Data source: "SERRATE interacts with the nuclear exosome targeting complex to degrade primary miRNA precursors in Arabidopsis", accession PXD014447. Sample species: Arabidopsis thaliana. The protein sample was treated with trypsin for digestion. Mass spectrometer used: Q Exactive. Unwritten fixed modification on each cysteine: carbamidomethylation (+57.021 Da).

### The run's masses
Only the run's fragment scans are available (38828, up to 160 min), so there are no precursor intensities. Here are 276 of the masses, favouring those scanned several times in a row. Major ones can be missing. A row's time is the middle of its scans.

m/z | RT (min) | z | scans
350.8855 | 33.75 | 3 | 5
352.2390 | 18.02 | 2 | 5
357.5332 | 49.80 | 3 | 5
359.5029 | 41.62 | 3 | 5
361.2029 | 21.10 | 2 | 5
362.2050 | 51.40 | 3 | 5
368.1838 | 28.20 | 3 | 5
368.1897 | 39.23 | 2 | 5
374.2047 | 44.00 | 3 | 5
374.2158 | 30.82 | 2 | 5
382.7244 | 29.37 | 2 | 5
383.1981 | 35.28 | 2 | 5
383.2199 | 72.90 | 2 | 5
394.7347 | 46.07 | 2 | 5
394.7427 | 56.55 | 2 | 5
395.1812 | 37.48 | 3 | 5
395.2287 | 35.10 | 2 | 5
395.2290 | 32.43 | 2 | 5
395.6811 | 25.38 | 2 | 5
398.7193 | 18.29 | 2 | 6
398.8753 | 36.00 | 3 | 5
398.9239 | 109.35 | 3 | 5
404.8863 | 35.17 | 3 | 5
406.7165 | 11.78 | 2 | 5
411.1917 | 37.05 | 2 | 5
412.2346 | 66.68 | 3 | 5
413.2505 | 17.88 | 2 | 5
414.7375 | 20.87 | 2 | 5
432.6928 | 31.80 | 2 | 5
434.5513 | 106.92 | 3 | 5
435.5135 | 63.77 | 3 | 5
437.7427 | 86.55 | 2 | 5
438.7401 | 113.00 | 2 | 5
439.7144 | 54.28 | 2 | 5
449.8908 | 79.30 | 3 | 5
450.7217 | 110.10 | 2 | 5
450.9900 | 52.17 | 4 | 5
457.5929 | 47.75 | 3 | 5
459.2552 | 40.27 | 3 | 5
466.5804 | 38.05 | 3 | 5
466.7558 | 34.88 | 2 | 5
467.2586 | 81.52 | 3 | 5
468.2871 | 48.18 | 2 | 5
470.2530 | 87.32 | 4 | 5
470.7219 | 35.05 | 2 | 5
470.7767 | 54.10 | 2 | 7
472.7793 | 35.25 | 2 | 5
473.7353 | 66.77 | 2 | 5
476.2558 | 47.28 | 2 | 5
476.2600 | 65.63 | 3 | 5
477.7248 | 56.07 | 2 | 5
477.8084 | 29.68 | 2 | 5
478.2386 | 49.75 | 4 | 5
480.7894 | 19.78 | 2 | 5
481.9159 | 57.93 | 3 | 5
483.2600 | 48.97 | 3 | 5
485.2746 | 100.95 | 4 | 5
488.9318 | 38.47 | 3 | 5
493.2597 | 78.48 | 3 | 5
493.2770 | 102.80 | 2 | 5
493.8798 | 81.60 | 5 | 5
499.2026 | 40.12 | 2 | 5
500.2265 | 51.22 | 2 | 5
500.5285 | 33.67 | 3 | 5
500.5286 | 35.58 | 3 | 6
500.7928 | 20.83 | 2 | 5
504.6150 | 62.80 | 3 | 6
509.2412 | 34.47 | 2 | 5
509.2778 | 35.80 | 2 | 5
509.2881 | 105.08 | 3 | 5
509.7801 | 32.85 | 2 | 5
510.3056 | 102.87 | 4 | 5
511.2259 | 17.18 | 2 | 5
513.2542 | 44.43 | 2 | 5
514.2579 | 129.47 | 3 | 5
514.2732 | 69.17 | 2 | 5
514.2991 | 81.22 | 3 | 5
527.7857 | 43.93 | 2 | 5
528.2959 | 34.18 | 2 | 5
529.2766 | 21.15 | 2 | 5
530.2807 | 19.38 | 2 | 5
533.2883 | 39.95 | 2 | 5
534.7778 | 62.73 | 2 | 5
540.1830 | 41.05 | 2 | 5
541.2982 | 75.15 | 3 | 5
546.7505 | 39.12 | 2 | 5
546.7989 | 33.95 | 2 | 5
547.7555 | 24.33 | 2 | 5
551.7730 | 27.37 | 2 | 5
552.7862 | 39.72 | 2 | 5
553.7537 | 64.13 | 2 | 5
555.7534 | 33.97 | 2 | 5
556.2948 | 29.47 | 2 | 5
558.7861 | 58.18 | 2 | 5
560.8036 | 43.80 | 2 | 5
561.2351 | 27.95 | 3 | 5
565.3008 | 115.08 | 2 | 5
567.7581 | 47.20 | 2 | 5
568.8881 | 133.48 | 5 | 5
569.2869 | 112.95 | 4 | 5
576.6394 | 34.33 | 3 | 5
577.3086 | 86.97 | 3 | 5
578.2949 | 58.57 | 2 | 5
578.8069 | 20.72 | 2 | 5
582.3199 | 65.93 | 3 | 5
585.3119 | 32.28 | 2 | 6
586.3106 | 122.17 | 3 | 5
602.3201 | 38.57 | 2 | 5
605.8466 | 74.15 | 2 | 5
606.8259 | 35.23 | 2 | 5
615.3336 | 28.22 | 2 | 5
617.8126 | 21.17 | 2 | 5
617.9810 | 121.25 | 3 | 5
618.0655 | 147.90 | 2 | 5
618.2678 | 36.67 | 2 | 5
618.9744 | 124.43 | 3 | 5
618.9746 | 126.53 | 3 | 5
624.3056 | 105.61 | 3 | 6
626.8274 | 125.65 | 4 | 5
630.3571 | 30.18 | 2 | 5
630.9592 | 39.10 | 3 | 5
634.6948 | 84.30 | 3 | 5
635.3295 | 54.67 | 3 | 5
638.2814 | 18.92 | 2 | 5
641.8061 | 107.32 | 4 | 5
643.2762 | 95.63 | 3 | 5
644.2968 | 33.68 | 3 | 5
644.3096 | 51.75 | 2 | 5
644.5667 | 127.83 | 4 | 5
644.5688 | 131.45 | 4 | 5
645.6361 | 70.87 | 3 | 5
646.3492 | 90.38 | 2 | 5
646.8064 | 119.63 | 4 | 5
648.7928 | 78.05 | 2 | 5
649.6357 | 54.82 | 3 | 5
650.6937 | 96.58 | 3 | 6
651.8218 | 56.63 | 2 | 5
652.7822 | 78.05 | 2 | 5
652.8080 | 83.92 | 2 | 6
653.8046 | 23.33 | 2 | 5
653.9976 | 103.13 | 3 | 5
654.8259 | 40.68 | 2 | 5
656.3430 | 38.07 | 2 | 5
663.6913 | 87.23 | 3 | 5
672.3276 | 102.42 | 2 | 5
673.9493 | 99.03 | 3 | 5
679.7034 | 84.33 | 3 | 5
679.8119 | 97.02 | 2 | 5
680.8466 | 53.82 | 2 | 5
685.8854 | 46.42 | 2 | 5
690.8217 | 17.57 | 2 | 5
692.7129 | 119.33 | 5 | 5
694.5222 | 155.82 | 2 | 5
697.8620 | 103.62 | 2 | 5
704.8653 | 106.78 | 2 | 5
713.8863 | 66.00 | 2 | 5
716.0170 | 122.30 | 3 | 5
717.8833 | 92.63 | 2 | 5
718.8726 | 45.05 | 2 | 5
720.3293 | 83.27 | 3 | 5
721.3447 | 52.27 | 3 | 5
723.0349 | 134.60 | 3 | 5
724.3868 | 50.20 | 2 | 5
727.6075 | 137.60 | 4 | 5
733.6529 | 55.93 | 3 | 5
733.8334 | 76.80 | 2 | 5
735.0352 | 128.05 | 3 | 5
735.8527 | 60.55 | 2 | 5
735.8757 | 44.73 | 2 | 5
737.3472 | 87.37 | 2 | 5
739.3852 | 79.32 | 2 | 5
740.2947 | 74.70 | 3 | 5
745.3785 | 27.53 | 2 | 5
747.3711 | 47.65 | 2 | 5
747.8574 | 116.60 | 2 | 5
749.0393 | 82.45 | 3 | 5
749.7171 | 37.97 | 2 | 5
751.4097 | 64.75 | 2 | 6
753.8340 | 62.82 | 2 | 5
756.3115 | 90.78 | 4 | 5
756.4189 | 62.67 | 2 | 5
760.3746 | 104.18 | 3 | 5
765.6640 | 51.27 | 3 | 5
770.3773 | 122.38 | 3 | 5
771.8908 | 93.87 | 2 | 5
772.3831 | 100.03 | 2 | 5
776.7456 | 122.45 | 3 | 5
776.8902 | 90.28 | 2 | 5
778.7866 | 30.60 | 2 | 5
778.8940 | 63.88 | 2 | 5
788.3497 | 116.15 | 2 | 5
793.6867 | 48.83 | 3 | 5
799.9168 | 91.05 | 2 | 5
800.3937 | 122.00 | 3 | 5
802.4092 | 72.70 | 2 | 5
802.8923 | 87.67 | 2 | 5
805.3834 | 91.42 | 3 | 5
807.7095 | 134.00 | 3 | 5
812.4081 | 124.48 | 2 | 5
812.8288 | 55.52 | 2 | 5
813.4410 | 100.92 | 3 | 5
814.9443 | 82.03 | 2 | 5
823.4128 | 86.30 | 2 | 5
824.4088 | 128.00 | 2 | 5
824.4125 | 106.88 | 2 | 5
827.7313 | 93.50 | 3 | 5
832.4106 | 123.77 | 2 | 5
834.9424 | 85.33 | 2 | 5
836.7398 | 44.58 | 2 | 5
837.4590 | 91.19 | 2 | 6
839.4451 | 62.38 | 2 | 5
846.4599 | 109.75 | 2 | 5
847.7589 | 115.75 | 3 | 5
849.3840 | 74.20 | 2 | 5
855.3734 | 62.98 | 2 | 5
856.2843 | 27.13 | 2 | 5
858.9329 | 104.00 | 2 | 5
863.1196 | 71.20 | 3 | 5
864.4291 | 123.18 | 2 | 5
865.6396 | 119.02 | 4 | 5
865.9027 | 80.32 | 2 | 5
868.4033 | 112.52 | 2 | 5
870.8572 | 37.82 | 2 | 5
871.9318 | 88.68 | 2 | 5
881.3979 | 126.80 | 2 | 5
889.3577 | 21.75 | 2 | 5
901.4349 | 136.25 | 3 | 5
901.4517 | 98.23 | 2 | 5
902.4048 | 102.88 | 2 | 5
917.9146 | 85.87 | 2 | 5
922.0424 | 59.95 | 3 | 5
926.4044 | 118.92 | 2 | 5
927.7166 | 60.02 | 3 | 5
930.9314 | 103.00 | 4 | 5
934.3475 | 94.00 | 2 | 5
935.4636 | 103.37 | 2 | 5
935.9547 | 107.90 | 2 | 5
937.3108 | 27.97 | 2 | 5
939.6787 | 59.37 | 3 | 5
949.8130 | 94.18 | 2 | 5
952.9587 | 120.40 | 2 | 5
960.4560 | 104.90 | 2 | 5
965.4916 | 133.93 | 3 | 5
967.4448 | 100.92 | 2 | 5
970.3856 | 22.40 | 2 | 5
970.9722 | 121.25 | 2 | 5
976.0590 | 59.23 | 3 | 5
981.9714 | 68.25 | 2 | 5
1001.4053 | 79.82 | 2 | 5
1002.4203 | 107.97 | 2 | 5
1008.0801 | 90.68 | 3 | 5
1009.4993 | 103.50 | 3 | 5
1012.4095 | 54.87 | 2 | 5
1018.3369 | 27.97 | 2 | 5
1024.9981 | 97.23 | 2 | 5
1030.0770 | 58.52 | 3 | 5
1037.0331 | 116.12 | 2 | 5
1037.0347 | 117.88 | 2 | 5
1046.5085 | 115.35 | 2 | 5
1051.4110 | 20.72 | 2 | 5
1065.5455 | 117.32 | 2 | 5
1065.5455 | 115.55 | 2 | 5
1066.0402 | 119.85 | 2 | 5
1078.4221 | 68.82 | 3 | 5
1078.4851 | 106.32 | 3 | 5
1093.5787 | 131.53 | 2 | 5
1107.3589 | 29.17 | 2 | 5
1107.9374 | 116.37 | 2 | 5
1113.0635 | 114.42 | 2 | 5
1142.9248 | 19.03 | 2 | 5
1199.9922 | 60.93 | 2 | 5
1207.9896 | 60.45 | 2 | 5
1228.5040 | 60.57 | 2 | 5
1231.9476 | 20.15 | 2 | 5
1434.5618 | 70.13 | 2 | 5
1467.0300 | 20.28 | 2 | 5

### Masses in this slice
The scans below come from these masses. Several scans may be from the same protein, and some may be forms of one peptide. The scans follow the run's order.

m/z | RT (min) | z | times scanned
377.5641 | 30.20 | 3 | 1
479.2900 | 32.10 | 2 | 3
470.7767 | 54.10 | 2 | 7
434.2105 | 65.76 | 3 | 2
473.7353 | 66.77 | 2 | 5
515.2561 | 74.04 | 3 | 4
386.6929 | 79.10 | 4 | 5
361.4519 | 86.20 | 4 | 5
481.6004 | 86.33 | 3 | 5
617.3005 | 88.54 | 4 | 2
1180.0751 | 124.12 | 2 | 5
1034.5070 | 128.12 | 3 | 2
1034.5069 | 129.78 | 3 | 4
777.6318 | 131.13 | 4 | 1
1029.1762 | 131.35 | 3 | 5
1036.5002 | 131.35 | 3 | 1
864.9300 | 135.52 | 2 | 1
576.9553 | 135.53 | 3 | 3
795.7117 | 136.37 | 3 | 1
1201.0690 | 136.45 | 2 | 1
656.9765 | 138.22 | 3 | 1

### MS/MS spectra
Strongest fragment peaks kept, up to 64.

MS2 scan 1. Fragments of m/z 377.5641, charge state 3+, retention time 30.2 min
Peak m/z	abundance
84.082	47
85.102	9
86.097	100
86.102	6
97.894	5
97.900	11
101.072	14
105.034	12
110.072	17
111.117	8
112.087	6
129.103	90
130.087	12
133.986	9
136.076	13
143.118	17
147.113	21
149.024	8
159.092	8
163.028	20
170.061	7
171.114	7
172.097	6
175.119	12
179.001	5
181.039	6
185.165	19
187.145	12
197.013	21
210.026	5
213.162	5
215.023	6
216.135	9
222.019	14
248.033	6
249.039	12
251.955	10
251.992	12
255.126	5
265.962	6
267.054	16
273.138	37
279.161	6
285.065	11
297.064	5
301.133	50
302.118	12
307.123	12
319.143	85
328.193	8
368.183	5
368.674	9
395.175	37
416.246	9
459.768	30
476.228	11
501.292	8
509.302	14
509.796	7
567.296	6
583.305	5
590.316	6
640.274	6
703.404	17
First choice: IVSKIEKGEK
Confidence in the match: probable
Peak annotations: K-NH3 immonium 84.082, L/I immonium 86.097, y_1-H2O 129.103, y_1-NH3 130.087, y_1 147.113, a_2 185.165, b_2 213.162, y_8++ 459.768, y_9++ 509.302, y_5 590.316, y_6 703.404

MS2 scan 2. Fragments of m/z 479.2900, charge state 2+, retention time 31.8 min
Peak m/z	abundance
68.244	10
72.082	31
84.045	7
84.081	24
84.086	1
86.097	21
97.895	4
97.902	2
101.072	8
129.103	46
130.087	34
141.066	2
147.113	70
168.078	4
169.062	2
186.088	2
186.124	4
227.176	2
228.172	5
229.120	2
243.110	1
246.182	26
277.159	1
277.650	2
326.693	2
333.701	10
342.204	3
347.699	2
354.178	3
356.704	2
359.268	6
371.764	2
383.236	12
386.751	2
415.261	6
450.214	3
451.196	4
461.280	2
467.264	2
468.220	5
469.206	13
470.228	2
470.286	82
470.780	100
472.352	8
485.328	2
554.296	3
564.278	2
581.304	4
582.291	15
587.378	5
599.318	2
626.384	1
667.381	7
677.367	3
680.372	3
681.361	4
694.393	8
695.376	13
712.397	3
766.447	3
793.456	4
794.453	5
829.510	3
First choice: QGGKDILVK
Confidence in the match: secure
Peak annotations: V immonium 72.082, Q-NH3 immonium 84.045, K-NH3 immonium 84.081, L/I immonium 86.097, a_1 101.072, y_1-H2O 129.103, y_1-NH3 130.087, y_1 147.113, b_2-H2O 168.078, b_2-NH3 169.062, b_2 186.088, int GK 186.124, int IL 227.176, y_2-H2O 228.172, int DI 229.120, b_3 243.110, y_2 246.182, int DIL 342.204, b_7-H2O++ 347.699, b_4-NH3 354.178, b_7++ 356.704, y_3 359.268, y_7++ 386.751, y_8++ 415.261, b_5-H2O 468.220, b_5-NH3 469.206, prec-H2O++ 470.286, prec-NH3++ 470.780, y_4 472.352, b_6-H2O 581.304, b_6-NH3 582.291, y_5 587.378, b_6 599.318, b_7-H2O 694.393, b_7-NH3 695.376, b_7 712.397, b_8-H2O 793.456, b_8-NH3 794.453, y_8 829.510

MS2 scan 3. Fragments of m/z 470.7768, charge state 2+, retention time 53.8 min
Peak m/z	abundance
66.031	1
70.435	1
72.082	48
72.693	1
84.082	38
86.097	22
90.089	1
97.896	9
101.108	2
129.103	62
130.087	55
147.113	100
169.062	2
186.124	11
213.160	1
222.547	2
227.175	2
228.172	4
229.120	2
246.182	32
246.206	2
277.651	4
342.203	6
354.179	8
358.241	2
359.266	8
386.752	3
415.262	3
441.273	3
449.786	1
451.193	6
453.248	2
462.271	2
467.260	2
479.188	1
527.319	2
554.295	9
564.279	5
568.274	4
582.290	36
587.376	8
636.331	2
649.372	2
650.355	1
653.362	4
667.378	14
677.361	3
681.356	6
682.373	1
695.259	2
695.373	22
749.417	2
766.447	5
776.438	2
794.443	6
Against scan 2, the neutral mass is about 17.03 Da lighter. The peaks in common include that scan's y_1, y_2, y_3, y_5, y_7++ and y_8++. Shifted by that mass: that scan's b_2 to 169.062, b_6 to 582.290, b_7 to 695.373.
First choice: [-17.0265]-QGGKDILVK
Confidence in the match: secure
Peak annotations: V immonium 72.082, K-NH3 immonium 84.082, L/I immonium 86.097, K immonium 101.108, y_1-H2O 129.103, y_1-NH3 130.087, y_1 147.113, b_2 169.062, int GK 186.124, int LV 213.160, int IL 227.175, y_2-H2O 228.172, int DI 229.120, y_2 246.182, int DIL 342.203, b_4 354.179, y_6++ 358.241, y_3 359.266, y_7++ 386.752, y_8++ 415.262, int DILV 441.273, b_5-H2O 451.193, a_6 554.295, b_6-H2O 564.279, b_6 582.290, y_5 587.376, a_7 667.378, b_7-H2O 677.361, b_7 695.373, a_8 766.447, b_8-H2O 776.438, b_8 794.443

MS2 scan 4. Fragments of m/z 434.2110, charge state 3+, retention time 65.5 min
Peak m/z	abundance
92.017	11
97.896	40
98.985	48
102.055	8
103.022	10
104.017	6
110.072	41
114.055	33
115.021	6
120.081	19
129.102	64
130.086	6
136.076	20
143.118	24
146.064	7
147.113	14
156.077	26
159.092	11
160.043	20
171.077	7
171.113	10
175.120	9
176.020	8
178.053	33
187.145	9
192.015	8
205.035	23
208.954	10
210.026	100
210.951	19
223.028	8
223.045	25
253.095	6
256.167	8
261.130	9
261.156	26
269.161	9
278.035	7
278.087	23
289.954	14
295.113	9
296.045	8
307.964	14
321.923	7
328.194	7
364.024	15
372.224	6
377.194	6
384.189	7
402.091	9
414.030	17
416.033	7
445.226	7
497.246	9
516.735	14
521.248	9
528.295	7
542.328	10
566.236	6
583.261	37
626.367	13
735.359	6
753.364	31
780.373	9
First choice: GGPREPWHDIH
Confidence in the match: favoured
Peak annotations: E immonium 102.055, H immonium 110.072, y_1 156.077, W immonium 159.092, y_4++ 261.130, y_2 269.161, y_3 384.189, b_5 497.246, b_9++ 516.735, y_4 521.248, b_7 780.373

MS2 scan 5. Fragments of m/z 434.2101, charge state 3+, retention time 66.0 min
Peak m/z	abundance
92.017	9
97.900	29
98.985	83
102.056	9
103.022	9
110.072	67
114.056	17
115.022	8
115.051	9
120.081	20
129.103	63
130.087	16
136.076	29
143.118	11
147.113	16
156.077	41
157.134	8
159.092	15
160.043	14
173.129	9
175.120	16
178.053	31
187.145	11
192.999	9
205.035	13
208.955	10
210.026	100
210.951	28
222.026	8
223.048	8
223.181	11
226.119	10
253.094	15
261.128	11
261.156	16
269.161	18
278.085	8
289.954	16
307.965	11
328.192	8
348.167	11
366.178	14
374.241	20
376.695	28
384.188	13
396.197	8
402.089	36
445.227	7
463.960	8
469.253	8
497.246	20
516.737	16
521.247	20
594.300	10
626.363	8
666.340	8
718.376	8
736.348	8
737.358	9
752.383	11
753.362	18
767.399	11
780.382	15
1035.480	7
First choice: GGPREPWHDIH
Confidence in the match: secure
Peak annotations: E immonium 102.056, H immonium 110.072, b_2 115.051, y_1 156.077, W immonium 159.092, y_4++ 261.128, y_2 269.161, y_3-H2O 366.178, y_3 384.188, y_9+++ 396.197, a_5 469.253, b_5 497.246, b_9++ 516.737, y_4 521.247, b_6 594.300, int PREPW 666.340, a_7 752.383, b_7 780.382

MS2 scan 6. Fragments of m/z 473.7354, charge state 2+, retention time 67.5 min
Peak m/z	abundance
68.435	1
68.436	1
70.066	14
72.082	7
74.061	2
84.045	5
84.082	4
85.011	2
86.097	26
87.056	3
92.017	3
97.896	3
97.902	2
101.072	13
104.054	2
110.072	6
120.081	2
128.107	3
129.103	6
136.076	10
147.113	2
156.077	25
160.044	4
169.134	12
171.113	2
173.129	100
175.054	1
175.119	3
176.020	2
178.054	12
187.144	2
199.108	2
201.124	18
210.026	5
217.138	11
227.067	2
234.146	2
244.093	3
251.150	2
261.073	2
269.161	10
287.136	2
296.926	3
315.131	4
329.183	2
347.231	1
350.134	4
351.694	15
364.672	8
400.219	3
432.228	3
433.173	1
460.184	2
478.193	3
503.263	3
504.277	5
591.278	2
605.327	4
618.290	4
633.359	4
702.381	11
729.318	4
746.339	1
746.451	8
First choice: SIQDAYIH
Confidence in the match: secure
Peak annotations: Q-NH3 immonium 84.045, L/I immonium 86.097, Q immonium 101.072, H immonium 110.072, Y immonium 136.076, y_1 156.077, a_2 173.129, b_2 201.124, int QD 244.093, y_2-H2O 251.150, y_2 269.161, int QDA 315.131, b_3 329.183, int DAY 350.134, y_6-H2O++ 364.672, y_3 432.228, int QDAY 478.193, y_4 503.263, y_5 618.290, y_6-NH3 729.318

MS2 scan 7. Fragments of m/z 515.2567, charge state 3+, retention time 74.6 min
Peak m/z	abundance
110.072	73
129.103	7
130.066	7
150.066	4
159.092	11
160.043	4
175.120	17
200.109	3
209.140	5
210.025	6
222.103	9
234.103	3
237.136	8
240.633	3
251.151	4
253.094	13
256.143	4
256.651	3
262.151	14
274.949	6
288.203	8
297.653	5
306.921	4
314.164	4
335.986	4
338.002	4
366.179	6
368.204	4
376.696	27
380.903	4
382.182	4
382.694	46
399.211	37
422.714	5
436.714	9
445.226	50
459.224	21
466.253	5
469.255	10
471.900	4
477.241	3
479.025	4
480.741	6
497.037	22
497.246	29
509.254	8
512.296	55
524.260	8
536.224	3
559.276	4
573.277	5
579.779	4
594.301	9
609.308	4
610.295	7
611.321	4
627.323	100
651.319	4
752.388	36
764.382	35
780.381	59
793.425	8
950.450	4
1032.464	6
Relative to scan 5, this peptide measures about 243.14 Da heavier. Shared peaks include scan 5's b_5, b_6 and b_7. Moved by the same mass, divided by the ion's charge: scan 5's y_1 to 399.211 (y_3 here), y_2 to 512.296 (y_4 here), y_3 to 627.323 (y_5 here), y_4 to 764.382 (y_6 here), y_4++ to 382.694 (y_6++ here).
First choice: GGPREPWHDIHSR
Confidence in the match: secure
Peak annotations: H immonium 110.072, W immonium 159.092, y_1 175.120, y_3++ 200.109, int IH 251.151, int HD 253.094, y_4++ 256.651, y_2 262.151, b_6++ 297.653, y_5++ 314.164, int HDI 366.179, b_4 368.204, y_3-NH3 382.182, y_6++ 382.694, y_3 399.211, b_8++ 459.224, a_5 469.255, y_11+++ 477.241, b_5 497.246, prec-H2O+++ 509.254, y_4 512.296, y_8++ 524.260, int PWHD 536.224, b_10++ 573.277, y_9-H2O++ 579.779, b_6 594.301, y_5-H2O 609.308, y_5-NH3 610.295, y_5 627.323, a_7 752.388, y_6 764.382, b_7 780.381, b_9 1032.464

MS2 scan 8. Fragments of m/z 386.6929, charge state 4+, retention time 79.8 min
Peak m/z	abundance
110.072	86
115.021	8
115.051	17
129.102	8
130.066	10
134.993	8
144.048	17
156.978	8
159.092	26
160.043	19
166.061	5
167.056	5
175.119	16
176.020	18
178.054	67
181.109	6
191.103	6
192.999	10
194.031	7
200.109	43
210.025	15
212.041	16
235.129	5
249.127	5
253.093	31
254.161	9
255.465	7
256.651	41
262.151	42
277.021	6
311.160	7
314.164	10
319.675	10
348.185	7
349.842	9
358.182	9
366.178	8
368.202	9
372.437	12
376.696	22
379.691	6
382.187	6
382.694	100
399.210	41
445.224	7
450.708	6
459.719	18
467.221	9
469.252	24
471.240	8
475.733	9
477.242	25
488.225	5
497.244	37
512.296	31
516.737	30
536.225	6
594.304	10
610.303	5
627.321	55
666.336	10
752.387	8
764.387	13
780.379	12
The same neutral mass as scan 7, in a different charge state, but 5 min later. Shared peaks include that scan's y_3++, y_4, y_4++, y_5, y_5++, y_6, y_6++ and y_11+++.
First choice: GGPREPWHDIHSR
Confidence in the match: secure
Peak annotations: H immonium 110.072, b_2 115.051, W immonium 159.092, y_1 175.119, y_3-H2O++ 191.103, y_3++ 200.109, b_5++ 249.127, int HD 253.093, int PR 254.161, y_6+++ 255.465, y_4++ 256.651, y_2 262.151, y_5++ 314.164, y_8+++ 349.842, y_11++++ 358.182, int HDI 366.178, b_4 368.202, y_12++++ 372.437, prec-H2O++++ 382.187, y_6++ 382.694, y_3 399.210, b_8-NH3++ 450.708, y_7-NH3++ 467.221, a_5 469.252, y_7++ 475.733, y_11+++ 477.242, b_5 497.244, y_4 512.296, b_9++ 516.737, int PWHD 536.225, b_6 594.304, y_5 627.321, int PREPW 666.336, a_7 752.387, y_6 764.387, b_7 780.379

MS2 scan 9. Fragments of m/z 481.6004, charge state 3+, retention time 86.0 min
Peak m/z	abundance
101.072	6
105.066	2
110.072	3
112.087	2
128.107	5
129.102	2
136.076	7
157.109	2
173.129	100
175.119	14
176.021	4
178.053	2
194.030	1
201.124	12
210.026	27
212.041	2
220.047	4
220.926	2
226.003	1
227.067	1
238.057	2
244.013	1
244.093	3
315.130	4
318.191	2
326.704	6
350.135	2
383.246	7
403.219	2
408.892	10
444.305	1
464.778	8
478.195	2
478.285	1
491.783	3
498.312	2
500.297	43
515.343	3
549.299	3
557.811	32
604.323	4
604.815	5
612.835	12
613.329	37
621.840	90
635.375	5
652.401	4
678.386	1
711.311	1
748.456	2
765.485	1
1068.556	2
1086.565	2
Relative to scan 6, this peptide measures about 496.32 Da heavier. The peaks in common include scan 6's b_2. Shifted by that mass: scan 6's y_1 to 652.401 (y_5 here), y_2 to 765.485 (y_6 here).
First choice: SIQDAYIHAIRR
Confidence in the match: secure
Peak annotations: Q immonium 101.072, H immonium 110.072, R-NH3 immonium 112.087, Y immonium 136.076, y_1-H2O 157.109, a_2 173.129, y_1 175.119, b_2 201.124, int QD 244.093, int QDA 315.130, y_5-NH3++ 318.191, y_5++ 326.704, int DAY 350.135, y_6++ 383.246, y_3 444.305, y_7++ 464.778, int QDAY 478.195, y_8-NH3++ 491.783, y_4-NH3 498.312, y_8++ 500.297, y_4 515.343, y_9-NH3++ 549.299, y_9++ 557.811, y_10-H2O++ 612.835, y_10-NH3++ 613.329, y_10++ 621.840, y_5-NH3 635.375, y_5 652.401, y_11++ 678.386, y_6-NH3 748.456, y_6 765.485

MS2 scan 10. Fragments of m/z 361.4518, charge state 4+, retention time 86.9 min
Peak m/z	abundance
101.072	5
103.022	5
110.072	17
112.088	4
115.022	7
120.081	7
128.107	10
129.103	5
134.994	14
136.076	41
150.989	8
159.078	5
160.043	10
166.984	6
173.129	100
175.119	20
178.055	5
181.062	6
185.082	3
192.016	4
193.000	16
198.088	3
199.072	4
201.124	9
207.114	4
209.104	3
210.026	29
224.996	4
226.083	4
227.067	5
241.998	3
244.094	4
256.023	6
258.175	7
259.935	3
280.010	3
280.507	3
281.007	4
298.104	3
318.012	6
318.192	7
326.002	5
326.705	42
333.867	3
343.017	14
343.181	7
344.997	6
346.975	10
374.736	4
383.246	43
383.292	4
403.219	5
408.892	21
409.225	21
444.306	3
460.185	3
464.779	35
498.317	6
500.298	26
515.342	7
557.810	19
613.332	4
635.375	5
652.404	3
The same neutral mass as scan 9, in a different charge state. The peaks in common include scan 9's y_3, y_4, y_5, y_5++, y_6++, y_7++, y_8++ and y_9++.
First choice: SIQDAYIHAIRR
Confidence in the match: secure
Peak annotations: Q immonium 101.072, H immonium 110.072, R-NH3 immonium 112.088, Y immonium 136.076, a_2 173.129, y_1 175.119, b_2 201.124, int HA 209.104, int QD 244.094, y_4++ 258.175, y_5-NH3++ 318.192, y_5++ 326.705, y_8+++ 333.867, y_6-NH3++ 374.736, y_6++ 383.246, y_3 444.306, y_7++ 464.779, y_4-NH3 498.317, y_8++ 500.298, y_4 515.342, y_9++ 557.810, y_10-NH3++ 613.332, y_5-NH3 635.375, y_5 652.404

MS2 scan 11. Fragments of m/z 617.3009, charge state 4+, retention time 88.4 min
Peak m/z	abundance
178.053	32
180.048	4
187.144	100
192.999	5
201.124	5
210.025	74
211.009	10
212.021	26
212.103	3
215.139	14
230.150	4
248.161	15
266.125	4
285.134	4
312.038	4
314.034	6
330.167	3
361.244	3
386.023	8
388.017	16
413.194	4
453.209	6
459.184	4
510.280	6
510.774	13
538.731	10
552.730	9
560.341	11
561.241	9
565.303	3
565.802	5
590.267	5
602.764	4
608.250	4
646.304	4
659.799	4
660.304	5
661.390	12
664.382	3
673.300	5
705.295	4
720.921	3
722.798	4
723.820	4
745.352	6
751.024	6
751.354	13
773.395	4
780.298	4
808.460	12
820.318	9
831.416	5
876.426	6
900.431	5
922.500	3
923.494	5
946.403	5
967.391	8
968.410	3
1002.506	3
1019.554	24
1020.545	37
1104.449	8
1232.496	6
First choice: TLDTVHHDDFHQPNFTGAAITK picked at isotope +1
Confidence in the match: favoured
Other candidates: TLDTVHHDDFHQPN[+0.9840]FTGAAITK [outside chance]
Deamidation and a 13C precursor both add about 1 Da.
Peak annotations (first sequence): a_2 187.144, b_2 215.139, y_2-H2O 230.150, y_2 248.161, b_3 330.167, y_3 361.244, int FHQ 413.194, int DTVH 453.209, y_10++ 510.280, y_6 560.341, y_11-H2O++ 565.303, y_11-NH3++ 565.802, b_11++ 659.799, b_11++ 13C 660.304, y_7 661.390, b_12++ 723.820, y_20+++ 751.024, y_20+++ 13C 751.354, y_8 808.460, y_9 922.500, y_10 1019.554

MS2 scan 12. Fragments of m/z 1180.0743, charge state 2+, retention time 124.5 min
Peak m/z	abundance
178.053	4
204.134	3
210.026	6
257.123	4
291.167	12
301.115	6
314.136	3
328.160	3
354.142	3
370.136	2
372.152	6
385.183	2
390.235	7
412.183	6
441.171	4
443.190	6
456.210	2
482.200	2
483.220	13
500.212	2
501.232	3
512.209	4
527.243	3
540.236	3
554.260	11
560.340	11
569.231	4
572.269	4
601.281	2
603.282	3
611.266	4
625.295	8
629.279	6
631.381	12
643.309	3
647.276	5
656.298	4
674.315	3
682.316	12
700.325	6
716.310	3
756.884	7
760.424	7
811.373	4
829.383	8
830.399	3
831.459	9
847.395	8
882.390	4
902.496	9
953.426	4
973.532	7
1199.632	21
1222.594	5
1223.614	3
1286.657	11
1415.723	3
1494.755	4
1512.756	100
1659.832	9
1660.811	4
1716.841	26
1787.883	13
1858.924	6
First choice: SIDGGAAAGFPESPEAAAEAGLVSGK
Confidence in the match: secure
Peak annotations: y_2 204.134, int GGAA 257.123, y_3 291.167, int DGGA 301.115, int PES 314.136, y_4 390.235, b_5-H2O 412.183, b_6-H2O 483.220, b_6 501.232, b_7-H2O 554.260, y_6 560.340, b_7 572.269, int PESPEA 611.266, b_8-H2O 625.295, y_7 631.381, b_8 643.309, b_9-H2O 682.316, b_9 700.325, y_16++ 756.884, y_8 760.424, b_10-H2O 829.383, y_9 831.459, b_10 847.395, y_10 902.496, y_11 973.532, y_13 1199.632, y_14 1286.657, y_15 1415.723, y_16-H2O 1494.755, y_16 1512.756, y_17 1659.832, y_18 1716.841, y_19 1787.883, y_20 1858.924

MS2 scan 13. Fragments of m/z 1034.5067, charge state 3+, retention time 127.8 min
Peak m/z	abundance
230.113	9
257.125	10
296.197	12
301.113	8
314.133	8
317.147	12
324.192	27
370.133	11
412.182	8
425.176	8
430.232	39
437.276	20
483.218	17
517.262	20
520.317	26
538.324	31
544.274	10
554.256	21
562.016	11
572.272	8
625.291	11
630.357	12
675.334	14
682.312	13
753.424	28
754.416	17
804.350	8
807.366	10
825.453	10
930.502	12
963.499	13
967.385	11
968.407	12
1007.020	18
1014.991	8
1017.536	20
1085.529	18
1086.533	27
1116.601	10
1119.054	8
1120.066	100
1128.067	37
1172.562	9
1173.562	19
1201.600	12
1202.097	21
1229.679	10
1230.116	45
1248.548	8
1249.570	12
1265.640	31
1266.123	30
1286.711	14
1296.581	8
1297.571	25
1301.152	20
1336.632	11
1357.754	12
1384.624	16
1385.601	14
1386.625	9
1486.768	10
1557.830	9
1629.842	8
First choice: SIDGGAAAGFP[+15.9949]ESPEAAAEAGLVSGKDNIIDR
Confidence in the match: favoured
Peak annotations: int GGAA 257.125, int DGGA 301.113, b_5-H2O 412.182, b_6-H2O 483.218, a_7 544.274, b_7-H2O 554.256, b_7 572.272, b_8-H2O 625.291, y_5 630.357, b_9-H2O 682.312, y_8 930.502, y_19++ 963.499, y_20++ 1007.020, y_9 1017.536, y_10 1116.601, y_22-H2O++ 1119.054, y_22++ 1128.067, y_23++ 1201.600, y_23++ 13C 1202.097, y_11 1229.679, y_24++ 1230.116, y_25++ 1265.640, y_12 1286.711, y_26++ 1301.152, y_13 1357.754, b_15-H2O 1384.624, y_14 1486.768, y_15 1557.830

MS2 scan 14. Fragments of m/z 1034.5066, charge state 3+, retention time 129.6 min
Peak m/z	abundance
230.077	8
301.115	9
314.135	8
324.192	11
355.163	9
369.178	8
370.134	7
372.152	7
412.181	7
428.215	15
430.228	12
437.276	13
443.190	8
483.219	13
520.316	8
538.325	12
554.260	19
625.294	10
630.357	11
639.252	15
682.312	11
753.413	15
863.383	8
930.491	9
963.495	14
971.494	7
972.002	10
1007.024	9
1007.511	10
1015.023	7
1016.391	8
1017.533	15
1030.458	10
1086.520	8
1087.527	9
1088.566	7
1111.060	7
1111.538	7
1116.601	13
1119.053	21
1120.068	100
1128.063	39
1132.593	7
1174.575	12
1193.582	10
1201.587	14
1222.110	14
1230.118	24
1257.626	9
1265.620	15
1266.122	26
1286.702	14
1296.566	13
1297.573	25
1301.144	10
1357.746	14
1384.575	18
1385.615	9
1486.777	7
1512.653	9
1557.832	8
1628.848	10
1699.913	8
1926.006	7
First choice: SIDGGAAAGFP[+15.9949]ESPEAAAEAGLVSGKDNIIDR
Confidence in the match: uncertain
Other candidates: SIDGGAAAGFPESP[+15.9949]EAAAEAGLVSGKDNIIDR [outside chance]
Too few site-determining ions to place the modification firmly.
Peak annotations (first sequence): int DN 230.077, int DGGA 301.115, int ESP 314.135, b_4-H2O 355.163, int PEAA 369.178, b_5-H2O 412.181, b_6-H2O 483.219, b_7-H2O 554.260, b_8-H2O 625.294, y_5 630.357, b_9-H2O 682.312, y_8 930.491, y_19++ 963.495, y_20++ 1007.024, y_9 1017.533, y_10 1116.601, y_22-H2O++ 1119.053, y_22++ 1128.063, y_23++ 1201.587, y_24++ 1230.118, y_25++ 1265.620, y_25++ 13C 1266.122, y_12 1286.702, y_26++ 1301.144, y_13 1357.746, b_15-H2O 1384.575, y_14 1486.777, y_15 1557.832, y_16 1628.848, y_17 1699.913, y_19 1926.006

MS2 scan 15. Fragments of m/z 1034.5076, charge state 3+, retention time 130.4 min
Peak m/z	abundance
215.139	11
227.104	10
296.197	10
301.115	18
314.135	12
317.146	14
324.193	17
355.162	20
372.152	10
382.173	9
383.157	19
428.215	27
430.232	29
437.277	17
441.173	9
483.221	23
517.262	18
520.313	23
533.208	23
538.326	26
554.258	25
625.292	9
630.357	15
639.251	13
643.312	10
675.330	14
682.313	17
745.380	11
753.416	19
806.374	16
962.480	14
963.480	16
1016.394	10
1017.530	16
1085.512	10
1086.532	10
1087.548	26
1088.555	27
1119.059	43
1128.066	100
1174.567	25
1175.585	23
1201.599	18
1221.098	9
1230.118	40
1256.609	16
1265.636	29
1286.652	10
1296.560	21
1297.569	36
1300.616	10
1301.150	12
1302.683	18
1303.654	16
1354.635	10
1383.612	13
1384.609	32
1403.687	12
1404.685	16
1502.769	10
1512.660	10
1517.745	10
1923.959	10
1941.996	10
First choice: no peptide assigned

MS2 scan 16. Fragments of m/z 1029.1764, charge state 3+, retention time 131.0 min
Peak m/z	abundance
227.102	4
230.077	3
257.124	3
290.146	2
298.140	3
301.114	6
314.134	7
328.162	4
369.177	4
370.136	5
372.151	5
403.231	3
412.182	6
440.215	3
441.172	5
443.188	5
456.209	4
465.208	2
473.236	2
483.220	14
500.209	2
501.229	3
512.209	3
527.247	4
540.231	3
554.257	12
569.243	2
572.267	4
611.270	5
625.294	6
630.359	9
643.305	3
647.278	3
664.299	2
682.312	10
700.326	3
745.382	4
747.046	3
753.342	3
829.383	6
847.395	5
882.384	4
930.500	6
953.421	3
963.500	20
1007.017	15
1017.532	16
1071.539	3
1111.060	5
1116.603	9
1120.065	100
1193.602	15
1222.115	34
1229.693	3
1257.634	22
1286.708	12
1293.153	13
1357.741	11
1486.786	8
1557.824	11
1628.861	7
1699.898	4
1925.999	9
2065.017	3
Against scan 12, the neutral mass is about 726.37 Da heavier. Recurring here: scan 12's b_6, b_7, b_8, b_9 and b_10. Moved by the same mass: scan 12's y_2 to 930.500 (y_8 here), y_3 to 1017.532 (y_9 here), y_4 to 1116.603 (y_10 here), y_6 to 1286.708 (y_12 here), y_7 to 1357.741 (y_13 here).
First choice: SIDGGAAAGFPESPEAAAEAGLVSGKDNIIDR
Confidence in the match: secure
Peak annotations: int PE 227.102, int DN 230.077, int GGAA 257.124, y_2 290.146, b_3-H2O 298.140, int DGGA 301.114, int PES 314.134, int PEAA 369.177, y_3 403.231, b_5-H2O 412.182, int PEAAA 440.215, a_6 473.236, b_6-H2O 483.220, b_6 501.229, int PESPE 540.231, b_7-H2O 554.257, b_7 572.267, int PESPEA 611.270, b_8-H2O 625.294, y_5 630.359, b_8 643.305, b_9-H2O 682.312, b_9 700.326, y_6 745.382, b_10-H2O 829.383, b_10 847.395, y_8 930.500, y_19++ 963.500, y_20++ 1007.017, y_9 1017.532, y_21++ 1071.539, y_22-H2O++ 1111.060, y_10 1116.603, y_22++ 1120.065, y_23++ 1193.602, y_24++ 1222.115, y_11 1229.693, y_25++ 1257.634, y_12 1286.708, y_26++ 1293.153, y_13 1357.741, y_14 1486.786, y_15 1557.824, y_16 1628.861, y_17 1699.898, y_19 1925.999

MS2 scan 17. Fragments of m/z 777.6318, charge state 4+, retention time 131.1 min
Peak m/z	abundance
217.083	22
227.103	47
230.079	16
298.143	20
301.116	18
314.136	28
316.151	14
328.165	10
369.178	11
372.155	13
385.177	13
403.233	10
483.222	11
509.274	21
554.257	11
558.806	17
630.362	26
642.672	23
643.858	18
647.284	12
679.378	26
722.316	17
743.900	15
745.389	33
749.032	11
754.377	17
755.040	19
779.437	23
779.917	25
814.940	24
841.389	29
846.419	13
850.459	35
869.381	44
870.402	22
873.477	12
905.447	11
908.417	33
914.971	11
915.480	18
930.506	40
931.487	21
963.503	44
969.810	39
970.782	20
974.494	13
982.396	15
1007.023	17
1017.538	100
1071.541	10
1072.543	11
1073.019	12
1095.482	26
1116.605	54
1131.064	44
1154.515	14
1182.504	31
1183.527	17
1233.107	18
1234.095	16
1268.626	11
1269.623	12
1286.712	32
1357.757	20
Against scan 16, this peptide measures about 21.99 Da heavier. Shared peaks include scan 16's y_6, y_8, y_9, y_10, y_12, y_13, y_19++ and y_20++. Moved by the same mass, divided by the ion's charge: that scan's y_22++ to 1131.064, y_24++ to 1233.107, y_25++ to 1268.626.
First choice: SIDGGAAAGFPESPEAAAEAGLVSGKDNIIDR plus a sodium ion in place of a proton (+21.982 Da), site not determined
Confidence in the match: probable
Peak annotations: int PE 227.103, int DN 230.079, b_3-H2O 298.143, int DGGA 301.116, int SPE 314.136, b_3 316.151, int PEAA 369.178, int SPEA 385.177, y_3 403.233, b_6-H2O 483.222, y_9++ 509.274, b_7-H2O 554.257, y_10++ 558.806, y_5 630.362, y_19+++ 642.672, y_12++ 643.858, y_13++ 679.378, y_14++ 743.900, y_6 745.389, y_22+++ 754.377, y_16++ 814.940, y_17++ 850.459, y_7 873.477, y_18++ 914.971, y_18++ 13C 915.480, y_8 930.506, y_19++ 963.503, y_30+++ 969.810, y_20++ 1007.023, y_9 1017.538, b_12 1095.482, y_10 1116.605, y_22++ 1131.064, a_13 1154.515, b_13 1182.504, y_24++ 1233.107, y_25++ 1268.626, y_12 1286.712, y_13 1357.757

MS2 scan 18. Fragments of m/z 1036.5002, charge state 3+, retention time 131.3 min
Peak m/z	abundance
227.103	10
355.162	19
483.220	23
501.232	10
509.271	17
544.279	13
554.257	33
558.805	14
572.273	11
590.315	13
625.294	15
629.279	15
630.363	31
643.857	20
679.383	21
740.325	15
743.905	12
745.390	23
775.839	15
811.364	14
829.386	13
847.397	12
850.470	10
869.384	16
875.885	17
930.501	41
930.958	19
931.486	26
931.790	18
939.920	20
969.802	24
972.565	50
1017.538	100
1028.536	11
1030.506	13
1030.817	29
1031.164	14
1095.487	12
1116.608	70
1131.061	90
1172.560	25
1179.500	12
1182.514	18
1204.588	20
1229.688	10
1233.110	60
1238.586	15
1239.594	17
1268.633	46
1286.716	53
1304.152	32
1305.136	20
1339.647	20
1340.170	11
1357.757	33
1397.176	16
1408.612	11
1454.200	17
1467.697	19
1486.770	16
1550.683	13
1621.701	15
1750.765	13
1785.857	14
Same neutral mass as scan 17, at another charge and at about the same time. Recurring here: that scan's y_13, y_13++, y_14++, y_17++, y_22++, y_24++, y_25++ and y_30+++.
First choice: SIDGGAAAGFPESPEAAAEAGLVSGKDNIIDR and a sodium ion in place of a proton (+21.982 Da), position not fixed by the fragments
Confidence in the match: probable
Peak annotations: int PE 227.103, b_4-H2O 355.162, b_6-H2O 483.220, b_6 501.232, y_9++ 509.271, a_7 544.279, b_7-H2O 554.257, y_10++ 558.805, b_7 572.273, b_8-H2O 625.294, y_5 630.363, y_12++ 643.857, y_13++ 679.383, y_14++ 743.905, y_6 745.390, b_10-H2O 829.386, b_10 847.397, y_17++ 850.470, y_8 930.501, y_30+++ 969.802, y_9 1017.538, prec-H2O+++ 1030.506, prec-NH3+++ 1030.817, b_12 1095.487, y_10 1116.608, y_22++ 1131.061, b_13 1182.514, y_23++ 1204.588, y_11 1229.688, y_24++ 1233.110, b_27++ 1239.594, y_25++ 1268.633, y_12 1286.716, y_26++ 1304.152, y_27++ 1339.647, y_13 1357.757, b_15 1408.612, y_30++ 1454.200, y_14 1486.770, b_17 1550.683, b_18 1621.701, b_19 1750.765

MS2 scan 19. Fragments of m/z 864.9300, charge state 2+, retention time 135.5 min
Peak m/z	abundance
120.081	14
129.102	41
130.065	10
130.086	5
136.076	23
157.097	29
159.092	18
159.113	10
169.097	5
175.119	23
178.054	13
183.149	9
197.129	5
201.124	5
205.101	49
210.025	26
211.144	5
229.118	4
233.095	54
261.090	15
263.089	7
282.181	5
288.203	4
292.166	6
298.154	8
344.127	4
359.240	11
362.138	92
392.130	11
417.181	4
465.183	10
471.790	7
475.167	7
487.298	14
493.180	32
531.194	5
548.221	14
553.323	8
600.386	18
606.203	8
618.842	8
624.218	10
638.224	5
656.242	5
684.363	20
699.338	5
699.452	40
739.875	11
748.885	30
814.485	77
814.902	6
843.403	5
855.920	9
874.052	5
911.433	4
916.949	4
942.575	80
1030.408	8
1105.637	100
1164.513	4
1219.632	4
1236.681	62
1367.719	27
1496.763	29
First choice: TMEMMYKDVIQALR
Confidence in the match: secure
Peak annotations: Y immonium 136.076, y_1 175.119, a_2 205.101, b_2 233.095, int ME 261.090, int MM 263.089, y_2 288.203, int YK 292.166, b_3-H2O 344.127, y_3 359.240, b_3 362.138, int MEM 392.130, a_4 465.183, y_8++ 471.790, b_4-H2O 475.167, y_4 487.298, b_4 493.180, y_9++ 553.323, y_5 600.386, b_5-H2O 606.203, y_10++ 618.842, b_5 624.218, y_11++ 684.363, y_6 699.452, y_12-H2O++ 739.875, y_12++ 748.885, y_7 814.485, prec-H2O++ 855.920, y_8 942.575, b_8 1030.408, y_9 1105.637, y_10 1236.681, y_11 1367.719, y_12 1496.763

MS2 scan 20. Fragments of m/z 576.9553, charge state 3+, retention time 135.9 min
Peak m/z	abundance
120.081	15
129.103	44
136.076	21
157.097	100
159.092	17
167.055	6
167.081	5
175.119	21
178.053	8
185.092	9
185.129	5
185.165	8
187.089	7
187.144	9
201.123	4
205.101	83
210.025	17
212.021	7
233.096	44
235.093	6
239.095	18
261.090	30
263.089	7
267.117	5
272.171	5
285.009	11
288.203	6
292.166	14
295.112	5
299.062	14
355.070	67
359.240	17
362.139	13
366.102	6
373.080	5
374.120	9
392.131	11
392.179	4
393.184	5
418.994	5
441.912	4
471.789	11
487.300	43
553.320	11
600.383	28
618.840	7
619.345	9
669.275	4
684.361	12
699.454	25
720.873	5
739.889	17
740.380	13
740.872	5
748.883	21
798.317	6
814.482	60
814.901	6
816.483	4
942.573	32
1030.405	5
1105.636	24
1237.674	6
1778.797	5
Same neutral mass as scan 19, in a different charge state and at about the same time. The peaks in common include scan 19's y_7, y_8, y_8++, y_9, y_9++, y_10++, y_11++ and y_12++.
First choice: TMEMMYKDVIQALR
Confidence in the match: secure
Peak annotations: Y immonium 136.076, y_1 175.119, int AL 185.129, a_2 205.101, b_2 233.096, int MM-CO 235.093, int ME 261.090, int MM 263.089, int MY-CO 267.117, y_2 288.203, int YK 292.166, int MY 295.112, y_3 359.240, b_3 362.139, int MEM-H2O 374.120, int MEM 392.131, y_8++ 471.789, y_4 487.300, y_9++ 553.320, y_5 600.383, y_10++ 618.840, y_10++ 13C 619.345, y_11++ 684.361, y_6 699.454, y_12++ 748.883, y_7 814.482, y_8 942.573, b_8 1030.405, y_9 1105.636

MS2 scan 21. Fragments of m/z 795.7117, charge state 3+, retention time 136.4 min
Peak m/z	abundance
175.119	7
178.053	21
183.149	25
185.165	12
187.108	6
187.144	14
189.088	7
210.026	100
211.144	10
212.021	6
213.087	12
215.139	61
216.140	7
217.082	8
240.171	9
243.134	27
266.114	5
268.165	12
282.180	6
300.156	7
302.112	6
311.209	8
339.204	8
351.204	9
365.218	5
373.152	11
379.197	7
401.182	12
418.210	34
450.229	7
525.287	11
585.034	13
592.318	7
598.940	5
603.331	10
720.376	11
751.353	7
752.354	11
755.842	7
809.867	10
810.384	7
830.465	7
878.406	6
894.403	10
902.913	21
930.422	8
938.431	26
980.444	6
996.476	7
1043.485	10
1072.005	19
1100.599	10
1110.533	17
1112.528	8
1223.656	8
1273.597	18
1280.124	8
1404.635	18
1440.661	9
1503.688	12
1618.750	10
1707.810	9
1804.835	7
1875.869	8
First choice: LEGPIAWDVMYNFEQRW[+15.9949]SK
Confidence in the match: probable
Peak annotations: int PI-CO 183.149, int PI 211.144, a_2 215.139, b_2 243.134, int GPI 268.165, int PIA 282.180, b_3 300.156, int WD 302.112, int GPIA 339.204, int AWD 373.152, b_4-H2O 379.197, int WDV 401.182, y_3-H2O 418.210, y_4 592.318, y_5 720.376, y_11++ 752.354, y_12++ 809.867, y_13-NH3++ 894.403, y_13++ 902.913, y_14++ 938.431, y_7 996.476, y_16++ 1043.485, y_17++ 1072.005, y_8 1110.533, b_10 1112.528, y_9 1273.597, y_10 1404.635, y_11 1503.688, y_12 1618.750, y_13 1804.835, y_14 1875.869

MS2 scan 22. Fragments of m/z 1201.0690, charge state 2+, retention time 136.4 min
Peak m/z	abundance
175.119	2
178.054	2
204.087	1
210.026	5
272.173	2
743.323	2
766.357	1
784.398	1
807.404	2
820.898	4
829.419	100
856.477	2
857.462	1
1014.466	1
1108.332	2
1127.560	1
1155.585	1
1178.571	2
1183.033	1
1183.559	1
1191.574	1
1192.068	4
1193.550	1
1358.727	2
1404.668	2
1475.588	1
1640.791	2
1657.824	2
First choice: AQGLEEDPRNYLTFFCLGNR picked at isotope +1
Confidence in the match: probable
Other candidates: AQ[+0.9840]GLEEDPRNYLTFFCLGNR [outside chance]
Deamidation and a 13C precursor both add about 1 Da.
Peak annotations (first sequence): y_1 175.119, b_7 743.323, y_6 766.357, y_13-NH3++ 820.898, y_13++ 829.419, y_8 1014.466, y_9 1127.560, prec-H2O++ 1191.574, prec-NH3++ 1192.068, y_11 1404.668, y_13-NH3 1640.791, y_13 1657.824

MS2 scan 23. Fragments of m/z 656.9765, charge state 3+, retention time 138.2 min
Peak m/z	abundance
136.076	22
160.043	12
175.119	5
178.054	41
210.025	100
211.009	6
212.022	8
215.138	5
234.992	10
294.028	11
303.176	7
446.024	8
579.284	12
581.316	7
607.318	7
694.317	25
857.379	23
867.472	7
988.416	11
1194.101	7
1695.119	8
Compared with scan 21, the neutral mass is about 416.21 Da lighter. Moved by the same mass: scan 21's y_8 to 694.317 (y_5 here), y_9 to 857.379 (y_6 here), y_10 to 988.416 (y_7 here).
First choice: LEGPIAWDVMYN[+0.9840]FEQR
Confidence in the match: probable
Peak annotations: Y immonium 136.076, y_1 175.119, a_2 215.138, y_2 303.176, y_4 579.284, y_5 694.317, y_6 857.379, y_7 988.416

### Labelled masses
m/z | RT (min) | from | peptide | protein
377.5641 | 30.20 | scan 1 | IVSKIEKGEK | PLDALPHA1
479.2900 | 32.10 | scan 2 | QGGKDILVK | PLDALPHA1 (or a close relative)
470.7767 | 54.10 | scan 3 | [-17.0265]-QGGKDILVK | PLDALPHA1 (or a close relative)
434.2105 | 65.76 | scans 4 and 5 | GGPREPWHDIH | PLDALPHA1 (or a close relative)
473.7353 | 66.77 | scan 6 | SIQDAYIH | PLDALPHA1 (or a close relative)
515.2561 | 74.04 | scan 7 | GGPREPWHDIHSR | PLDALPHA1
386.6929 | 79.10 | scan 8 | GGPREPWHDIHSR | PLDALPHA1
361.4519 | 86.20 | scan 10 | SIQDAYIHAIRR | PLDALPHA1 (or a close relative)
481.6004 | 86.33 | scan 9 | SIQDAYIHAIRR | PLDALPHA1 (or a close relative)
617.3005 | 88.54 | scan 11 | TLDTVHHDDFHQPNFTGAAITK picked at isotope +1 (uncertain) | PLDALPHA1
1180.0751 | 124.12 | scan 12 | SIDGGAAAGFPESPEAAAEAGLVSGK | PLDALPHA1
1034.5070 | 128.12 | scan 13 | SIDGGAAAGFP[+15.9949]ESPEAAAEAGLVSGKDNIIDR (uncertain) | PLDALPHA1, if the peptide is right
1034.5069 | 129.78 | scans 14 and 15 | SIDGGAAAGFP[+15.9949]ESPEAAAEAGLVSGKDNIIDR (uncertain) | PLDALPHA1, if the peptide is right
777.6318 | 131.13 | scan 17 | SIDGGAAAGFPESPEAAAEAGLVSGKDNIIDR + a sodium ion in place of a proton (+21.982 Da) (site open) | PLDALPHA1
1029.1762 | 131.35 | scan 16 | SIDGGAAAGFPESPEAAAEAGLVSGKDNIIDR | PLDALPHA1
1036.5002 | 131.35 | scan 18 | SIDGGAAAGFPESPEAAAEAGLVSGKDNIIDR and a sodium ion in place of a proton (+21.982 Da), position not fixed by the fragments | PLDALPHA1
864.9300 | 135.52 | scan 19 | TMEMMYKDVIQALR | PLDALPHA1
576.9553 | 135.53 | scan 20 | TMEMMYKDVIQALR | PLDALPHA1
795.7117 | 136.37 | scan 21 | LEGPIAWDVMYNFEQRW[+15.9949]SK | PLDALPHA1
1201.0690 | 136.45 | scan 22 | AQGLEEDPRNYLTFFCLGNR picked at isotope +1 | PLDALPHA1
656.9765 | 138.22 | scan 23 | LEGPIAWDVMYN[+0.9840]FEQR | PLDALPHA1

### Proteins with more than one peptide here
- Scans 1, 2, 3, 5, 6, 7, 8, 9, 10, 11, 12, 16, 17, 18, 19, 20, 21, 22 and 23: 13 peptides of Phospholipase D alpha 1 (PLDALPHA1, Q38882). These scans cover residues 377-439, 469-512, 555-564 and 594-627 of its 810 residues. 4 of the peptides could also come from a close relative. Scans 4, 13 and 14 may belong here too.